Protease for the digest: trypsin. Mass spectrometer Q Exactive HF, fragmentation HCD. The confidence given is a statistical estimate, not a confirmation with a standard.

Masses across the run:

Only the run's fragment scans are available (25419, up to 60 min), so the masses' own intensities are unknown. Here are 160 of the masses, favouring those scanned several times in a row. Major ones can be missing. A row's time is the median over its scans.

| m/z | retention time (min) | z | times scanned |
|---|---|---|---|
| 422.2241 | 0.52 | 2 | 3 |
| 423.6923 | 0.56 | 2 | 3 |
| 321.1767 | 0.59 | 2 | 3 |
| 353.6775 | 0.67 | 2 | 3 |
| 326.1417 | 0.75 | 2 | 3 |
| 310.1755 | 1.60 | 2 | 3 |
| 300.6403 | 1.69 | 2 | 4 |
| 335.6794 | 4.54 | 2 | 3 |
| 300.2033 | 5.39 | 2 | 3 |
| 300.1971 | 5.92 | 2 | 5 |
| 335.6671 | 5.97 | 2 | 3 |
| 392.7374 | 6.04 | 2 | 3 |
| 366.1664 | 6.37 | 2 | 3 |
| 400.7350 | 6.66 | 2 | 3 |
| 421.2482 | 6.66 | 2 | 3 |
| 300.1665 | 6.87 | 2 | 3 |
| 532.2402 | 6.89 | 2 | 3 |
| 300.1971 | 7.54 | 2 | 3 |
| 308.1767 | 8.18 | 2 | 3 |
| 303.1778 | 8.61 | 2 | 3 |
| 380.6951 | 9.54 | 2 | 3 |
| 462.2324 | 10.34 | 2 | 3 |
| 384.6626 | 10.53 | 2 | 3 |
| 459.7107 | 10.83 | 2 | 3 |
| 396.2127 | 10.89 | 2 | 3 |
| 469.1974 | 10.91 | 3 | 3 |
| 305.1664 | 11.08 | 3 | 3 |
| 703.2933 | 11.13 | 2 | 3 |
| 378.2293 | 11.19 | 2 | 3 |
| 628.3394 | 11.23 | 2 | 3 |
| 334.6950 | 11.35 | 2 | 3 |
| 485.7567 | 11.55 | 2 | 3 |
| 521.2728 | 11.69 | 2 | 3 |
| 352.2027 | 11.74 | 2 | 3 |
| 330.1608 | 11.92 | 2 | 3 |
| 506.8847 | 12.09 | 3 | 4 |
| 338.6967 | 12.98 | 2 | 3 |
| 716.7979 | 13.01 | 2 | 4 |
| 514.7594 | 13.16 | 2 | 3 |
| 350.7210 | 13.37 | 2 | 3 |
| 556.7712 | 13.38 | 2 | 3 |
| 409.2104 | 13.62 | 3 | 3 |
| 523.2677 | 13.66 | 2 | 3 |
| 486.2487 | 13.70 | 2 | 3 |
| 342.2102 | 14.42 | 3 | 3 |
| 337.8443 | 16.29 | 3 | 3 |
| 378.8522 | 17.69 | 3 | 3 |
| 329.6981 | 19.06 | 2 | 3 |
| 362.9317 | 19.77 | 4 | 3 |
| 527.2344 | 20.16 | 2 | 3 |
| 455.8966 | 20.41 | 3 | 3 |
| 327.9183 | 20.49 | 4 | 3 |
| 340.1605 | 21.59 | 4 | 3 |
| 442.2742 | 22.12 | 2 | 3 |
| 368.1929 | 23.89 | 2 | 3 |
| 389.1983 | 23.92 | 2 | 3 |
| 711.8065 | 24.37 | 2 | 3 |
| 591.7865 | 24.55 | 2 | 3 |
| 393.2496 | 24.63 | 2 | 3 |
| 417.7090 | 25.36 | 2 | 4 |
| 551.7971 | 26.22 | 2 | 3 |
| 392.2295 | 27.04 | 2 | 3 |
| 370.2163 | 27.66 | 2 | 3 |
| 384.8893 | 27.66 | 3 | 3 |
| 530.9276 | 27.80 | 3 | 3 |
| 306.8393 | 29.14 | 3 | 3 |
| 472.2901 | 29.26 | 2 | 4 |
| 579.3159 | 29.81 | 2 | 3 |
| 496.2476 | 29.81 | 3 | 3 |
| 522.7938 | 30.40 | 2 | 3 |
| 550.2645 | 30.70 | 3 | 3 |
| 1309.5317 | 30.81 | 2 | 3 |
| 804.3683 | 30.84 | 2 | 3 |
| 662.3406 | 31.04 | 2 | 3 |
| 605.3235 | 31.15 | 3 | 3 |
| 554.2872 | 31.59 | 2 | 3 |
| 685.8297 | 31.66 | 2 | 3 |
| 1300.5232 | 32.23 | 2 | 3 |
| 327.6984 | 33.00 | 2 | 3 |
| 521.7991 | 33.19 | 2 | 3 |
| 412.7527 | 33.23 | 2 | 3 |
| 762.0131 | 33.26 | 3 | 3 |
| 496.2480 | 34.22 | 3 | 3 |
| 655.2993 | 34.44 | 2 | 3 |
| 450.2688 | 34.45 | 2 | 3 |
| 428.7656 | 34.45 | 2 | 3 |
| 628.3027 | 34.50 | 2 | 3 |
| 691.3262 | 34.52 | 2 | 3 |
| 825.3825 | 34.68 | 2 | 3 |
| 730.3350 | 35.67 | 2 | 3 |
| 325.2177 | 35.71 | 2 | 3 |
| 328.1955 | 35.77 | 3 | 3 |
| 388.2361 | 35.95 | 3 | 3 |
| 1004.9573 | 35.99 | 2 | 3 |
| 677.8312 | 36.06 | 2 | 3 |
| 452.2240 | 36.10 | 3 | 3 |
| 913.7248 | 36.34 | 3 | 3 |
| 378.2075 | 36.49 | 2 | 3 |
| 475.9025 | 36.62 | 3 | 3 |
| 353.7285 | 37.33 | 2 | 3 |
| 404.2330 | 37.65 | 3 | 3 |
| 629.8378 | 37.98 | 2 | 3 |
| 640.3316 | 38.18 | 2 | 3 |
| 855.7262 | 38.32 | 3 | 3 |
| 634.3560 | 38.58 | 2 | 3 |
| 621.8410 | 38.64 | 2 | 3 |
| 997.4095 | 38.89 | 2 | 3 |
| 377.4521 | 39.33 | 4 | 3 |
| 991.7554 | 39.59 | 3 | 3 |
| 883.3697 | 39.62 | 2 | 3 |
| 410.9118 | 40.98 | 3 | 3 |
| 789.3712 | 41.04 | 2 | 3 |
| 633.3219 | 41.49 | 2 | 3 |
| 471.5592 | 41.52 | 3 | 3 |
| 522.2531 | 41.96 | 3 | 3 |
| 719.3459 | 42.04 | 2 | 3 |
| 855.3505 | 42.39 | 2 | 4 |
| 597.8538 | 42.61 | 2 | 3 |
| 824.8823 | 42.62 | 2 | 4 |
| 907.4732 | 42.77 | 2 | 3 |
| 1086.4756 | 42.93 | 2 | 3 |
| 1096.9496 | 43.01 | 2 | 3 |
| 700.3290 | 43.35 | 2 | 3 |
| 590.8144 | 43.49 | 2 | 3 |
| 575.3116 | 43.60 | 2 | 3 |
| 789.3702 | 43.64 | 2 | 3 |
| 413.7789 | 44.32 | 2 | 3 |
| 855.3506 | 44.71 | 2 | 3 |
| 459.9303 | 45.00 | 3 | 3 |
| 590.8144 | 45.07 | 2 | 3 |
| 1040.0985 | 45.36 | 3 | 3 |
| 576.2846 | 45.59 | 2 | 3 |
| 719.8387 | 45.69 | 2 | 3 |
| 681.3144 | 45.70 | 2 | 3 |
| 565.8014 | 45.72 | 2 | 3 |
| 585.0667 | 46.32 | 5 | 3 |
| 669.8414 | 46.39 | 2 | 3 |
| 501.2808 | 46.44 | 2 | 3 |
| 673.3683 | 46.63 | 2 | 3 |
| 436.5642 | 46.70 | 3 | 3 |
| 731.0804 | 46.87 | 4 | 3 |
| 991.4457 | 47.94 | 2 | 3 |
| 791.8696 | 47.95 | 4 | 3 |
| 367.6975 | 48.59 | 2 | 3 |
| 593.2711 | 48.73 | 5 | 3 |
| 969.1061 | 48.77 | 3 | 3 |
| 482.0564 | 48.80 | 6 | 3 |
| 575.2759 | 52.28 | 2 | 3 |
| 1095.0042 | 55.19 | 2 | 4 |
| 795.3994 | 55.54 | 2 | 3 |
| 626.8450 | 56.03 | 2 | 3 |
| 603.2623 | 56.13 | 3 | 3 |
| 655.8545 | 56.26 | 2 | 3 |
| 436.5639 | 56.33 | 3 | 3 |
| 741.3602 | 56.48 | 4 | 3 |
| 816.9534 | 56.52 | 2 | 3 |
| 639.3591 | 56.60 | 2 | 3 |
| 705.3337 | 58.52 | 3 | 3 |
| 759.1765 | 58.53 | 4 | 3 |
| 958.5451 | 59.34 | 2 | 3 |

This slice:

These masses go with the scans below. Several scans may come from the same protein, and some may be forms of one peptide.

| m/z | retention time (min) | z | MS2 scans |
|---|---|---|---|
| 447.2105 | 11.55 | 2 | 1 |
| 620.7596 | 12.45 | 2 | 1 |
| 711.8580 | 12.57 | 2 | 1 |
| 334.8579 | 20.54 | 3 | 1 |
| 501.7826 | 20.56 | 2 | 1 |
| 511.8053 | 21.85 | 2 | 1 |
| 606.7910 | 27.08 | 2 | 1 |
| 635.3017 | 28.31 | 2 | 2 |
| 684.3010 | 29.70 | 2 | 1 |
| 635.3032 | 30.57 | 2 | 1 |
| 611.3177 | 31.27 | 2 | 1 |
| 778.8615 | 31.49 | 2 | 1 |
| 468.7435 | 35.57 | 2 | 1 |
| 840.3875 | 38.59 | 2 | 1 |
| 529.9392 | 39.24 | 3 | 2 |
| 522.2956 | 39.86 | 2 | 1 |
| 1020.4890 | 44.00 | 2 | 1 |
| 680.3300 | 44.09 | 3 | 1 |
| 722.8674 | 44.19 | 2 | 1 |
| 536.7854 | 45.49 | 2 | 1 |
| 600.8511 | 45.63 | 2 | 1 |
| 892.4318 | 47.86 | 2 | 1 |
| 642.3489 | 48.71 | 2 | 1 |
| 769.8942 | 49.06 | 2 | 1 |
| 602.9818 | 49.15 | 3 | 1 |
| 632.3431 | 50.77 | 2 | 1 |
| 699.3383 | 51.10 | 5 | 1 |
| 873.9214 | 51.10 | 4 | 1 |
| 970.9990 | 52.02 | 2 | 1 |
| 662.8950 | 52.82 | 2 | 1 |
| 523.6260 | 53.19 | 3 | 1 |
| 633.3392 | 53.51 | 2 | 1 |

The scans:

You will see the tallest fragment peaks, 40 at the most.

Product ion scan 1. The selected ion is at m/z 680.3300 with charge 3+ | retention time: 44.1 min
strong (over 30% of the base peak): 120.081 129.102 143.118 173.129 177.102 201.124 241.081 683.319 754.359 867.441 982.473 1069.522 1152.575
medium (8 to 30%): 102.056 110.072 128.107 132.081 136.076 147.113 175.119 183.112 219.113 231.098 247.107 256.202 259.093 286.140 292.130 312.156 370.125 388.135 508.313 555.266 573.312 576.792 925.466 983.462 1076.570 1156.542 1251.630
Matched peaks:
102.056,imm E
110.072,imm H
173.129,a2
175.119,y1
183.112,b2-H2O
201.124,b2
231.098,int TE
241.081,int EE-H2O
259.093,int EE
286.140,int GLD
312.156,b3-H2O
370.125,int EEE-H2O
388.135,int EEE
555.266,y4
576.792,y10++
683.319,y5
754.359,y6
867.441,y7
982.473,y8
1152.575,y10
1251.630,y11
Assignment: VTEEEEAVGLDLAQHNER
Assignment confidence: 99%

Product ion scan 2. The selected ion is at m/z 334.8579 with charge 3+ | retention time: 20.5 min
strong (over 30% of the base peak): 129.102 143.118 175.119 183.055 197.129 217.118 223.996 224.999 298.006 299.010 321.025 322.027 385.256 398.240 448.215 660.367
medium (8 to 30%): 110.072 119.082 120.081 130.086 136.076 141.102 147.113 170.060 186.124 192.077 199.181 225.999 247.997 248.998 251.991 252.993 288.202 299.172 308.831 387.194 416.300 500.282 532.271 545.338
Matched peaks:
129.102,y1-H2O
130.086,y1-NH3
147.113,y1
416.300,y3
545.338,y4
660.367,y5
Assignment: TQLDEIRK
Assignment confidence: 90%

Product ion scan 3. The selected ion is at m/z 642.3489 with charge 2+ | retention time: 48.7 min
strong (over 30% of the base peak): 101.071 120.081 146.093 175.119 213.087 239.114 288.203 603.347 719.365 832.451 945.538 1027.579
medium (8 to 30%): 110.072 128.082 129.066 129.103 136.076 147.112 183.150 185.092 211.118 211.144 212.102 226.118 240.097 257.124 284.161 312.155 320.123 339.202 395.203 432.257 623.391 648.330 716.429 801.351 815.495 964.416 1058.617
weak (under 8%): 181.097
Matched peaks:
101.071,a1
175.119,y1
239.114,b2-H2O
240.097,b2-NH3
257.124,b2
288.203,y2
312.155,int PDV
603.347,y5
716.429,y6
815.495,y7
1027.579,y9
Assignment: QQPDVIISDIR
Assignment confidence: 99%

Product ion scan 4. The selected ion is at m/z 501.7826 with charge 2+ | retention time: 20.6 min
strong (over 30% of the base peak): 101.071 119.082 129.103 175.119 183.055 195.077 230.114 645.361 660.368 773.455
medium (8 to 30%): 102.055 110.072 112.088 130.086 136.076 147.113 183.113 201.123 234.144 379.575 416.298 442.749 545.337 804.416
The same neutral mass as scan 2, at another charge and at about the same time. Shared peaks include that scan's y1, y3, y4 and y5.
Matched peaks:
101.071,imm Q
102.055,imm E
112.088,imm R-NH3
129.103,y1-H2O
130.086,y1-NH3
147.113,y1
230.114,b2
416.298,y3
442.749,y7-NH3++
545.337,y4
660.368,y5
773.455,y6
Assignment: TQLDEIRK
Assignment confidence: 99%

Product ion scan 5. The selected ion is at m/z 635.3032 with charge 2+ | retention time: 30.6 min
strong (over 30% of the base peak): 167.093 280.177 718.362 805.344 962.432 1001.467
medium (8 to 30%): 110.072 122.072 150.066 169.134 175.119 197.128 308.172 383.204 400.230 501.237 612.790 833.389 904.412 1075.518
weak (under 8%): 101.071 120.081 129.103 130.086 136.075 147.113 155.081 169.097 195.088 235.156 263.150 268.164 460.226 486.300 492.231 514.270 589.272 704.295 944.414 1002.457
Matched peaks:
110.072,imm H
120.081,imm F
155.081,int PG
167.093,a1
175.119,y1
280.177,a2
308.172,b2
383.204,y4-NH3
400.230,y4
514.270,y5
718.362,y7
833.389,y8
944.414,y9-H2O
962.432,y9
1075.518,y10
Assignment: H[Carbamidomethyl]IEDGFNPGAR
Assignment confidence: 60%
Close rivals: [Carbamidomethyl]-HIEDGFNPGAR - 30%

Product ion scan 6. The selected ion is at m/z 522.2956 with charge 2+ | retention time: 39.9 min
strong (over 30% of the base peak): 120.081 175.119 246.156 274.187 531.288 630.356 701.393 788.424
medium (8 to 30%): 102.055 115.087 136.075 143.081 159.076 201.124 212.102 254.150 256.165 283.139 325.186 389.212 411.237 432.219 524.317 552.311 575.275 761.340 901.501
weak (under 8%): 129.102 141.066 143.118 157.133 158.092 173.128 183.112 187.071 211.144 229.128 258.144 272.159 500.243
Matched peaks:
115.087,a2
141.066,int SA-H2O
143.081,b2
158.092,y1-NH3
159.076,int SA
173.128,int LS-CO
175.119,y1
183.112,int LS-H2O
187.071,int AD
201.124,int LS
229.128,y2-NH3
246.156,y2
254.150,int ALS-H2O
256.165,b3
258.144,int SAV
272.159,int ALS
325.186,b4-H2O
432.219,y4
531.288,y5
630.356,y6
701.393,y7
788.424,y8
901.501,y9
Assignment: AALSAVVADAR
Assignment confidence: 99%

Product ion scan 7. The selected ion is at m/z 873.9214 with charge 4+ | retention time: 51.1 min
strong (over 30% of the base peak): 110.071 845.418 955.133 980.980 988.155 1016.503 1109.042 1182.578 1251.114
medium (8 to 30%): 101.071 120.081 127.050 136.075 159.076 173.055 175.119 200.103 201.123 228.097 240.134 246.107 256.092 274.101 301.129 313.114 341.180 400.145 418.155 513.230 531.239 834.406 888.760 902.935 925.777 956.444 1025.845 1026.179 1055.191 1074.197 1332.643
Matched peaks:
101.071,imm Q
110.071,imm H
120.081,imm F
136.075,imm Y
159.076,int TG
173.055,b2
175.119,y1
200.103,int AQ
201.123,int SL
246.107,a3
256.092,b3-H2O
274.101,b3
301.129,int YH
313.114,b4-H2O
400.145,b5-H2O
418.155,b5
513.230,b6-H2O
531.239,b6
834.406,y23+++
888.760,y24+++
902.935,y16++
955.133,y26+++
956.444,y9-H2O
980.980,y18++
988.155,y27+++
1016.503,y19++
1025.845,y28+++
1026.179,y28+++ M+1
1109.042,y21++
1182.578,y22++
1251.114,y23++
1332.643,y24++
Assignment: GDTGSLVAQYHFGQAGVDSLRPYVEGGFGHQSR
Assignment confidence: 90%

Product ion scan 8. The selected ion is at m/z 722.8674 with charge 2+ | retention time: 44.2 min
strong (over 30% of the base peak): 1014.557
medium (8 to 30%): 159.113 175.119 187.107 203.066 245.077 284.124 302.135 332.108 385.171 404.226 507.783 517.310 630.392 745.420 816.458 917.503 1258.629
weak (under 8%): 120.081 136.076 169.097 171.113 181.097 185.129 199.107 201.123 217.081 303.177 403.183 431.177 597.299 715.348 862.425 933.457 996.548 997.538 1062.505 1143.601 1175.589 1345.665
Matched peaks:
159.113,a2
169.097,b2-H2O
171.113,int PT-CO
175.119,y1
181.097,int PT-H2O
187.107,b2
199.107,int PT
203.066,int SD
217.081,int DE-CO
245.077,int DE
284.124,b3-H2O
302.135,b3
303.177,y2
332.108,int SDE
385.171,int PTAD
403.183,a4
404.226,y3
431.177,b4
507.783,y9++
517.310,y4
630.392,y5
745.420,y6
816.458,y7
917.503,y8
996.548,y9-H2O
997.538,y9-NH3
1014.557,y9
1143.601,y10
1258.629,y11
1345.665,y12
Assignment: VSDEPTADLLTQR
Assignment confidence: 99%

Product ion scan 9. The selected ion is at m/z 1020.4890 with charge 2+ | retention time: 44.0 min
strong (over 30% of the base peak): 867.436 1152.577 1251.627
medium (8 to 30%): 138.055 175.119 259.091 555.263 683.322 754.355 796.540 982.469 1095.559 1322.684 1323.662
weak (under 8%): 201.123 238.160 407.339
Matched peaks:
175.119,y1
201.123,b2
259.091,int EE
555.263,y4
683.322,y5
754.355,y6
867.436,y7
982.469,y8
1095.559,y9
1152.577,y10
1322.684,y12
Assignment: VTEEEEAVGLDLAQHNER at M+1
Assignment confidence: 99%

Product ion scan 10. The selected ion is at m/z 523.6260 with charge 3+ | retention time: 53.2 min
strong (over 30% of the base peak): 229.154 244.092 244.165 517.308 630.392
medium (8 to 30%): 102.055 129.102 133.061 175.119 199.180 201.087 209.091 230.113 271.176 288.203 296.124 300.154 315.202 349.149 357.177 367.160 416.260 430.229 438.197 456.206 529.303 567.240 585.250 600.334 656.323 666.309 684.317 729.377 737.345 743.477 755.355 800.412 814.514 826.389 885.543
Matched peaks:
102.055,a1
175.119,y1
201.087,int AE
209.091,b2-H2O
230.113,int TQ
271.176,y2-NH3
288.203,y2
296.124,b3-H2O
300.154,int AEV
367.160,b4-H2O
416.260,y3
438.197,b5-H2O
456.206,b5
517.308,y4
567.240,b6-H2O
585.250,b6
630.392,y5
666.309,b7-H2O
684.317,b7
737.345,b8-H2O
743.477,y6
755.355,b8
814.514,y7
826.389,b9
885.543,y8
Assignment: EPSAAEVAALITQIR
Assignment confidence: 99%
Apparently also in the isolation window: DQLIADLAEAVDAPK, charge 3, m/z 523.61; its peaks: b2 244.092, y2 244.165, y3 315.202, b3 357.177, y4 430.229, y6 600.334, b6 656.323, y7 729.377, y8 800.412

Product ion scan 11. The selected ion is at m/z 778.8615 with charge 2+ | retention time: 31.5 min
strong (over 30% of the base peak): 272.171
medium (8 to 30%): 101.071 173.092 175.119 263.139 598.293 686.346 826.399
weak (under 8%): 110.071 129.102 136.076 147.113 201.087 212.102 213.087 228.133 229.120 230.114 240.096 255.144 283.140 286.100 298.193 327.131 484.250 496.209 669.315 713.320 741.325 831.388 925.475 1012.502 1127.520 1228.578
Matched peaks:
101.071,imm Q
173.092,a2
175.119,y1
201.087,b2
212.102,int NP
213.087,int PD
229.120,int LD
230.114,int QT
255.144,y2-NH3
272.171,y2
327.131,int DNP
484.250,y4
598.293,y5
713.320,y6
826.399,y7
925.475,y8
1012.502,y9
1228.578,y11
Assignment: AEQTDSVLDNPDPR
Assignment confidence: 99%

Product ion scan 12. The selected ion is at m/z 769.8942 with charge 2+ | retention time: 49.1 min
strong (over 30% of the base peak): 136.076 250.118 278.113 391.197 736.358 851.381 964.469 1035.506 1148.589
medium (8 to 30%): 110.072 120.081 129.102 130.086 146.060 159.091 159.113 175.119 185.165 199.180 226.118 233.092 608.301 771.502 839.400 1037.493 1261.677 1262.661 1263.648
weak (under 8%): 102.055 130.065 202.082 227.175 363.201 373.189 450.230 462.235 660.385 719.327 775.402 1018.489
Matched peaks:
136.076,imm Y
175.119,y1
199.180,int II-CO
227.175,int II
250.118,a2
278.113,b2
363.201,a3
373.189,b3-H2O
391.197,b3
450.230,y4
608.301,y6
719.327,y7-NH3
736.358,y7
851.381,y8
964.469,y9
1018.489,y10-NH3
1035.506,y10
1148.589,y11
1261.677,y12
Assignment: NYIIALDQGTTSSR
Assignment confidence: 99%

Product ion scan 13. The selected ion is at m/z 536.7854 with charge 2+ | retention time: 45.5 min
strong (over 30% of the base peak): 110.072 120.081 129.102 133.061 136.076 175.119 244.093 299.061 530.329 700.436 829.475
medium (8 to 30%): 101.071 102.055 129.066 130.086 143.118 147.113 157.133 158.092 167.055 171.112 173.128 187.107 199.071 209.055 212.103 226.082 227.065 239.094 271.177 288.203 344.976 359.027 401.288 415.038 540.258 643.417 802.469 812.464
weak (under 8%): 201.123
Matched peaks:
101.071,imm Q
102.055,imm E
158.092,y1-NH3
175.119,y1
226.082,b2-H2O
227.065,b2-NH3
244.093,b2
271.177,y2-NH3
288.203,y2
401.288,y3
530.329,y4
643.417,y5
700.436,y6
829.475,y7
Assignment: DQEGLEIIR
Assignment confidence: 99%

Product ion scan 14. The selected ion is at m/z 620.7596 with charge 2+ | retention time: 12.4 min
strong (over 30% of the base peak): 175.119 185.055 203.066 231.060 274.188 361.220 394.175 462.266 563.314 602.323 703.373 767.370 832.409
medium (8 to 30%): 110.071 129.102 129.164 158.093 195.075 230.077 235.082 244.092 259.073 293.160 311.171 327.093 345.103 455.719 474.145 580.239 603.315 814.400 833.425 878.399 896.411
Matched peaks:
158.093,y1-NH3
175.119,y1
203.066,a2
230.077,int DN
231.060,b2
244.092,int NE
274.188,y2
327.093,b3-H2O
345.103,b3
361.220,y3
462.266,y4
474.145,b4
563.314,y5
602.323,y6-H2O
603.315,y6-NH3
703.373,y7-CH4SO
767.370,y7
832.409,y8-CH4SO
878.399,y8-H2O
896.411,y8
Assignment: DDNEM[Oxidation]GTTSVR
Assignment confidence: 98%

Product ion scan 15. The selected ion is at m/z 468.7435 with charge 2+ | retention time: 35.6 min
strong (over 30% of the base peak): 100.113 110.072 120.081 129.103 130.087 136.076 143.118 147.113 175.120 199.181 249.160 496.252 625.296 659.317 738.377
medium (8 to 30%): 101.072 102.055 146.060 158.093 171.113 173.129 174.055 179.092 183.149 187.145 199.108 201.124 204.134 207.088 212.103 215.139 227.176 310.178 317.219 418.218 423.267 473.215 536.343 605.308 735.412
Matched peaks:
102.055,imm E
120.081,imm F
158.093,y1-NH3
171.113,a2
175.120,y1
199.108,b2
418.218,y7++
496.252,y4
625.296,y5
738.377,y6
Assignment: TPLESFSR
Assignment confidence: 99%

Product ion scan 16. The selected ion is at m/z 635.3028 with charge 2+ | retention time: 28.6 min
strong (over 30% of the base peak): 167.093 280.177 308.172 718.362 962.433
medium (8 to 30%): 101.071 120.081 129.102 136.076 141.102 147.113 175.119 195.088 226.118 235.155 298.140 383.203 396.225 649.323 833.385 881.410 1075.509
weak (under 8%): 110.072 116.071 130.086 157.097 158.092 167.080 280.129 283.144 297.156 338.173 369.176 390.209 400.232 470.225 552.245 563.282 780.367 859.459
Matched peaks:
110.072,imm H
120.081,imm F
158.092,y1-NH3
167.093,a1
175.119,y1
226.118,int PGA
280.177,a2
308.172,b2
383.203,y4-NH3
400.232,y4
552.245,b4
718.362,y7
833.385,y8
962.433,y9
1075.509,y10
Assignment: H[Carbamidomethyl]IEDGFNPGAR
Assignment confidence: 55%
Close rivals: [Carbamidomethyl]-HIEDGFNPGAR - 35%

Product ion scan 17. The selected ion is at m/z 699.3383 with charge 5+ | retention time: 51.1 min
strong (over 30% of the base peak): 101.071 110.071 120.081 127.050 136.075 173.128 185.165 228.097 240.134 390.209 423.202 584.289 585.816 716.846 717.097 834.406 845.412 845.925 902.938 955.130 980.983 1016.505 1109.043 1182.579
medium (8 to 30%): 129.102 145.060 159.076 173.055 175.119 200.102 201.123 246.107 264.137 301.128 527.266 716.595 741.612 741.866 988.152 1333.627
Same neutral mass as scan 7, in a different charge state and at about the same time. Recurring here: that scan's y16++, y18++, y19++, y21++, y22++, y23+++, y26+++ and y27+++.
Matched peaks:
101.071,imm Q
110.071,imm H
120.081,imm F
136.075,imm Y
145.060,a2
159.076,int TG
173.055,b2
173.128,int SL-CO
175.119,y1
200.102,int AQ
201.123,int SL
246.107,a3
264.137,y4++
301.128,int YH
390.209,y3
423.202,y8++
527.266,y4
584.289,y5
834.406,y23+++
845.412,y8
902.938,y16++
955.130,y26+++
980.983,y18++
988.152,y27+++
1016.505,y19++
1109.043,y21++
1182.579,y22++
1333.627,b13
Assignment: GDTGSLVAQYHFGQAGVDSLRPYVEGGFGHQSR
Assignment confidence: 90%

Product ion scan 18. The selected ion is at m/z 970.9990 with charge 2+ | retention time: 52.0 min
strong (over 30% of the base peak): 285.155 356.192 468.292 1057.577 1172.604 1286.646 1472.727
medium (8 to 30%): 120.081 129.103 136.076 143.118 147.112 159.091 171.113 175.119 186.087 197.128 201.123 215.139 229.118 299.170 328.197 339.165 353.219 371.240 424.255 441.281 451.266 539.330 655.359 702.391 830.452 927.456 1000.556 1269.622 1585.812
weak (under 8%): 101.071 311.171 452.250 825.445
Matched peaks:
101.071,imm Q
136.076,imm Y
143.118,a2
159.091,imm W
171.113,b2
175.119,y1
186.087,int NA
197.128,int PV
285.155,b3
299.170,int LNA
328.197,a4
339.165,b4-NH3
356.192,b4
371.240,y3
451.266,b5-H2O
452.250,b5-NH3
468.292,y4
539.330,y5
655.359,b6
702.391,y6
830.452,y7
1000.556,y9
1057.577,y10
1172.604,y11
1269.622,y12-NH3
1286.646,y12
1472.727,y13
1585.812,y14
Assignment: GLNALWNN[Deamidated]GGIQYAPPVR
Assignment confidence: 99%

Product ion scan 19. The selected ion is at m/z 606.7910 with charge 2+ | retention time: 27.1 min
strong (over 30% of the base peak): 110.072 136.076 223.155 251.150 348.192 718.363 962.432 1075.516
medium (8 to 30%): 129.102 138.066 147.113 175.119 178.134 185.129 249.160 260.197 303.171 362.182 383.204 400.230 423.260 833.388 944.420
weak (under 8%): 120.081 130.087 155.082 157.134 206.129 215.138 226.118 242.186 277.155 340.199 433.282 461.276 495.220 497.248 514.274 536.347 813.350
Matched peaks:
110.072,imm H
120.081,imm F
155.082,int PG
175.119,y1
223.155,a2
226.118,int PGA
251.150,b2
362.182,b3-H2O
383.204,y4-NH3
400.230,y4
495.220,b4
497.248,y5-NH3
514.274,y5
718.363,y7
813.350,b7
833.388,y8
944.420,y9-H2O
962.432,y9
1075.516,y10
Assignment: HIEDGFNPGAR
Assignment confidence: 99%

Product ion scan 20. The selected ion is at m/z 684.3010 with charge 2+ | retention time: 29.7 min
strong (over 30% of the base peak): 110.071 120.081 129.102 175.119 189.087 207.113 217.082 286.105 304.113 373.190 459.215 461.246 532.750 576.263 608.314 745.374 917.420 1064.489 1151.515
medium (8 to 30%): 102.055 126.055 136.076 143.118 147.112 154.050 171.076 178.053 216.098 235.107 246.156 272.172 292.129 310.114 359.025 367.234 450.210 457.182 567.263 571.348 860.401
Matched peaks:
102.055,imm E
110.071,imm H
120.081,imm F
175.119,y1
189.087,a2
207.113,int SF-CO
216.098,int SQ
217.082,b2
235.107,int SF
246.156,y2
286.105,b3-H2O
292.129,int SFG
304.113,b3
310.114,int GDH
373.190,y6++
450.210,y8-H2O++
457.182,int FGDH
459.215,y8++
461.246,y4
532.750,y9++
567.263,y10-H2O++
576.263,y10++
608.314,y5
745.374,y6
860.401,y7
917.420,y8
1064.489,y9
1151.515,y10
Assignment: SESFGDHFSQAR
Assignment confidence: 99%

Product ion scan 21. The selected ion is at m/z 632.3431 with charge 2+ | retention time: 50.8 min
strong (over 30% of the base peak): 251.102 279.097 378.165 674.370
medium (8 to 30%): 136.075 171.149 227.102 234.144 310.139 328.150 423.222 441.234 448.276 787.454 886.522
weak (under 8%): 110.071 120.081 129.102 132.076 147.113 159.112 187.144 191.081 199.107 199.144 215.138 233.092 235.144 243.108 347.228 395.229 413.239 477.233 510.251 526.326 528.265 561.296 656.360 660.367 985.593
Matched peaks:
129.102,y1-H2O
136.075,imm Y
147.113,y1
171.149,int VV-CO
187.144,int TI-CO
199.107,int PE-CO
199.144,int VV
215.138,int TI
227.102,int PE
234.144,y2
251.102,a2
279.097,b2
310.139,int PET-H2O
328.150,int PET
347.228,y3
378.165,b3
441.234,int LPET
448.276,y4
477.233,b4
528.265,int PETIS
656.360,y6-H2O
674.370,y6
787.454,y7
886.522,y8
985.593,y9
Assignment: DYVVLPETISK
Assignment confidence: 99%

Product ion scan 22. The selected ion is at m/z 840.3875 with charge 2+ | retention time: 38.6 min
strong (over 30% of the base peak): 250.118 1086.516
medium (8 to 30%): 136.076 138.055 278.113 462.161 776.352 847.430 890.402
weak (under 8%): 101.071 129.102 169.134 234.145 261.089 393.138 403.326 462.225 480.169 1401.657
Matched peaks:
136.076,imm Y
250.118,a2
261.089,b2-NH3
278.113,b2
393.138,b3
462.161,b4-H2O
462.225,y4
480.169,b4
776.352,y7
890.402,y8
1086.516,y10
1401.657,y13
Assignment: NYDSLPVNANEAESR at M+1
Assignment confidence: 99%

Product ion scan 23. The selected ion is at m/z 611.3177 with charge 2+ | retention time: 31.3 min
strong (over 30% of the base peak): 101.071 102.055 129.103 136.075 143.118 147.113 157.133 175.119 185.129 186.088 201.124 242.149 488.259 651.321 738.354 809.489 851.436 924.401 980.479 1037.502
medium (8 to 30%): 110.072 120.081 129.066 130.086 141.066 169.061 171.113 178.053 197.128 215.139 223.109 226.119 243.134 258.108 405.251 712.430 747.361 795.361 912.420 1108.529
Matched peaks:
101.071,imm Q
102.055,imm E
129.066,int AG
136.075,imm Y
157.133,a2
175.119,y1
185.129,b2
186.088,int GQ
201.124,int LS
215.139,int EL-CO
242.149,b3
243.134,int EL
258.108,int AGE
488.259,y4
651.321,y5
738.354,y6
851.436,y7
980.479,y8
1037.502,y9
1108.529,y10
Assignment: LAGELSYGQQR
Assignment confidence: 99%

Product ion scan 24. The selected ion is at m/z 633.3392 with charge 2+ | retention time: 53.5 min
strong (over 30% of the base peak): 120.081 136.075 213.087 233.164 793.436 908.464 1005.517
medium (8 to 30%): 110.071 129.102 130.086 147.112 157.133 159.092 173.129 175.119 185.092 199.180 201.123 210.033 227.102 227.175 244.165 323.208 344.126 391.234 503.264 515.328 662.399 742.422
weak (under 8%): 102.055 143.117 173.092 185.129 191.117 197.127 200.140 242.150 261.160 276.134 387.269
Matched peaks:
120.081,imm F
175.119,y1
185.092,int PD-CO
213.087,int PD
233.164,a2
242.150,int QL
261.160,b2
276.134,int FQ
344.126,int PDM
387.269,y3
503.264,y8++
515.328,y4
662.399,y5
793.436,y6
908.464,y7
1005.517,y8
Assignment: LFPDMFQLVR
Assignment confidence: 99%

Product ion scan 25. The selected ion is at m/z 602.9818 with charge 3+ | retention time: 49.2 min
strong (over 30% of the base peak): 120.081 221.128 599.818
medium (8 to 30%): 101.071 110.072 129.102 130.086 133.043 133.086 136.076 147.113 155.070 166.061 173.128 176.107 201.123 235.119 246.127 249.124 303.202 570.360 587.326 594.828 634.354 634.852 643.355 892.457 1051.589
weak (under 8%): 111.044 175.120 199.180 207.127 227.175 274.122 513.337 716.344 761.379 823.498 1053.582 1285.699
Matched peaks:
110.072,imm H
120.081,imm F
129.102,y1-H2O
130.086,y1-NH3
133.043,imm C(cam)
147.113,y1
221.128,a2
235.119,int PH
246.127,int C[Carbamidomethyl]I-CO
249.124,b2
274.122,int C[Carbamidomethyl]I
303.202,y3
513.337,y5
570.360,y6
594.828,y14++
643.355,y15++
823.498,y9
1051.589,y13
1285.699,y15
Assignment: TFC[Carbamidomethyl]IPHGGGGPGVGPIGVK
Assignment confidence: 99%

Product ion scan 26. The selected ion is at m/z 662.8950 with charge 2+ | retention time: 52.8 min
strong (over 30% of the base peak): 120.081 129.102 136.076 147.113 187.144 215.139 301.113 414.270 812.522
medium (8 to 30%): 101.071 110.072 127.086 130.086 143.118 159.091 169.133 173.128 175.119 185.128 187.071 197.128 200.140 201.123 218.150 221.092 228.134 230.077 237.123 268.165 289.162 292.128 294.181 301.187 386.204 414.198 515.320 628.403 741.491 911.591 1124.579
Matched peaks:
129.102,y1-H2O
130.086,y1-NH3
147.113,y1
187.071,b2
200.140,y2-H2O
201.123,y2-NH3
218.150,y2
268.165,int PVA
301.113,b3
386.204,a4
414.198,b4
414.270,y4
515.320,y5
628.403,y6
741.491,y7
812.522,y8
911.591,y9
Assignment: ADNLVALLTPVAK
Assignment confidence: 99%

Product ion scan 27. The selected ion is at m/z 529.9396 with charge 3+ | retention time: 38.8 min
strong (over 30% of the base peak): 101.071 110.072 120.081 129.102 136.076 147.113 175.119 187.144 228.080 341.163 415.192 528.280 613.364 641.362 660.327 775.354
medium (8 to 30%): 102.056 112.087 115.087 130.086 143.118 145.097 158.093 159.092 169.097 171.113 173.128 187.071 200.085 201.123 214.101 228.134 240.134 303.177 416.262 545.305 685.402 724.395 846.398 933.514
Matched peaks:
101.071,imm Q
102.056,imm E
112.087,imm R-NH3
158.093,y1-NH3
175.119,y1
303.177,y2
415.192,b3
416.262,y3
528.280,b4
545.305,y4
613.364,a5
641.362,b5
660.327,y5
724.395,b6-H2O
775.354,y6
846.398,y7
Assignment: REELLTADDELQR
Assignment confidence: 99%

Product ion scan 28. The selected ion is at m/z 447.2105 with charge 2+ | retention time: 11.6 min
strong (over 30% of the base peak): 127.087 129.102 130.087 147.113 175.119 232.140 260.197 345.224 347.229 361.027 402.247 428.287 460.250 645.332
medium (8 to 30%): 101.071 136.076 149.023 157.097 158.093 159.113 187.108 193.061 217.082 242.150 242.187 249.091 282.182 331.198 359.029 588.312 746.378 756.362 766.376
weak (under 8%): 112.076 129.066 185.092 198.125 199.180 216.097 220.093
Matched peaks:
101.071,imm Q
158.093,y1-NH3
175.119,y1
185.092,b2-CH4SO
232.140,y2
249.091,b2
345.224,y3
460.250,y4
588.312,y5
645.332,y6
746.378,y7
Assignment: M[Oxidation]TGQDIGR
Assignment confidence: 99%

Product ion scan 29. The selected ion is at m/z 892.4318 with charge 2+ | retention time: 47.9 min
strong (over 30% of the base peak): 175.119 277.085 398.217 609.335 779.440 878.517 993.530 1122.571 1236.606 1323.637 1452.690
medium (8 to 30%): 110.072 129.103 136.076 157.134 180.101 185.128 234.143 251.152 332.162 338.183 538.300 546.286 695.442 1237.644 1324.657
Matched peaks:
136.076,imm Y
157.134,a2
175.119,y1
185.128,b2
277.085,int M[Oxidation]E
332.162,b3
338.183,y2
538.300,y4
609.335,y5
779.440,y7
878.517,y8
993.530,y9
1122.571,y10
1236.606,y11
1323.637,y12
1452.690,y13
Assignment: ALM[Oxidation]ESNEDVGLATVYR
Assignment confidence: 99%

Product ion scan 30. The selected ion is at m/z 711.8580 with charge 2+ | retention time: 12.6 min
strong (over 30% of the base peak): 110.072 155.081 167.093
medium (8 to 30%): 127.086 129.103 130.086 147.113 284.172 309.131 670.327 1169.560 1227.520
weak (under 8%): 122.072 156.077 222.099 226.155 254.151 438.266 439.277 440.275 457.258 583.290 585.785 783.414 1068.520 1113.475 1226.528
Matched peaks:
110.072,imm H
127.086,a2
129.103,y1-H2O
130.086,y1-NH3
147.113,y1
155.081,b2
226.155,a3
254.151,b3
583.290,y5
670.327,y6
783.414,y7
1068.520,y10
1169.560,y11
Assignment: GPVTGNNISHANNK
Assignment confidence: 99%

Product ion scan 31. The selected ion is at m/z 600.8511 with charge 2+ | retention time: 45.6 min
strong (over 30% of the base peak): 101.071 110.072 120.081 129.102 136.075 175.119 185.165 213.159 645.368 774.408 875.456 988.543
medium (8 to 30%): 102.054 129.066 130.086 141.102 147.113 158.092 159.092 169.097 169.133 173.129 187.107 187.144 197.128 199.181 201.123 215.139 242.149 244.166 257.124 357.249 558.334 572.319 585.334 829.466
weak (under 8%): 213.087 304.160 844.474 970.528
Matched peaks:
102.054,imm E
158.092,y1-NH3
175.119,y1
185.165,a2
187.144,int IT-CO
197.128,int IT-H2O
213.159,b2
215.139,int IT
558.334,y5
645.368,y6
774.408,y7
875.456,y8
970.528,y9-H2O
988.543,y9
Assignment: LVITESGIVNR
Assignment confidence: 99%

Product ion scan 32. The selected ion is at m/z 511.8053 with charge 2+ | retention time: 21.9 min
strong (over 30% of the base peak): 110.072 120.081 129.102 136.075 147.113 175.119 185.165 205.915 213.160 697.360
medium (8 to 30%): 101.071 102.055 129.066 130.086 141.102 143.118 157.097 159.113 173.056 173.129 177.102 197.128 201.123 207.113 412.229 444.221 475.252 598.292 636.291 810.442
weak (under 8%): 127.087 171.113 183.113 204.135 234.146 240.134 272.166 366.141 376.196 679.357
Matched peaks:
101.071,imm Q
110.072,imm H
129.102,y1-H2O
130.086,y1-NH3
147.113,y1
185.165,a2
213.160,b2
412.229,y3
598.292,y5
679.357,y6-H2O
697.360,y6
810.442,y7
Assignment: VLIVADHQK
Assignment confidence: 85%

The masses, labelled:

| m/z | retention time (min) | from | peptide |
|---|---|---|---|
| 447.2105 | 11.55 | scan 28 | M[Oxidation]TGQDIGR |
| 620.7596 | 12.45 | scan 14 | DDNEM[Oxidation]GTTSVR |
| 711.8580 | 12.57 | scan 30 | GPVTGNNISHANNK |
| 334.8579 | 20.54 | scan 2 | TQLDEIRK |
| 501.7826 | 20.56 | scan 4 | TQLDEIRK |
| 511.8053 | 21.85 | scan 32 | VLIVADHQK |
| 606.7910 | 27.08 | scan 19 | HIEDGFNPGAR |
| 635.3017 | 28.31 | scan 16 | H[Carbamidomethyl]IEDGFNPGAR (site uncertain) |
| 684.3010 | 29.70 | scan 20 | SESFGDHFSQAR |
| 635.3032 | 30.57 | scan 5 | H[Carbamidomethyl]IEDGFNPGAR (site uncertain) |
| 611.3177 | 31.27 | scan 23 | LAGELSYGQQR |
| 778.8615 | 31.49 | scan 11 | AEQTDSVLDNPDPR |
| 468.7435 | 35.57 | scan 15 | TPLESFSR |
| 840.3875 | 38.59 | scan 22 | NYDSLPVNANEAESR at M+1 |
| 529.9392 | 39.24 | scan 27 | REELLTADDELQR |
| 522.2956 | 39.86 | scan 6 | AALSAVVADAR |
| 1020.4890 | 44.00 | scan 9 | VTEEEEAVGLDLAQHNER at M+1 |
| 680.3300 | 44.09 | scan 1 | VTEEEEAVGLDLAQHNER |
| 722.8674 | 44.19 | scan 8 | VSDEPTADLLTQR |
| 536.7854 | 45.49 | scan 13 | DQEGLEIIR |
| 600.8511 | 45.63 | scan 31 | LVITESGIVNR |
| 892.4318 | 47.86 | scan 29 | ALM[Oxidation]ESNEDVGLATVYR |
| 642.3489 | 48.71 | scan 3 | QQPDVIISDIR |
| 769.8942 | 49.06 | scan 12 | NYIIALDQGTTSSR |
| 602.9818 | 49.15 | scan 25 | TFC[Carbamidomethyl]IPHGGGGPGVGPIGVK |
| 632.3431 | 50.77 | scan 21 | DYVVLPETISK |
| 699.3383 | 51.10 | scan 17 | GDTGSLVAQYHFGQAGVDSLRPYVEGGFGHQSR |
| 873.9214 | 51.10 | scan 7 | GDTGSLVAQYHFGQAGVDSLRPYVEGGFGHQSR |
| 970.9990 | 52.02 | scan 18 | GLNALWNN[Deamidated]GGIQYAPPVR |
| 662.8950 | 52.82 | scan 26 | ADNLVALLTPVAK |
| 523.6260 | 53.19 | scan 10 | EPSAAEVAALITQIR |
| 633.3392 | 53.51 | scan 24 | LFPDMFQLVR |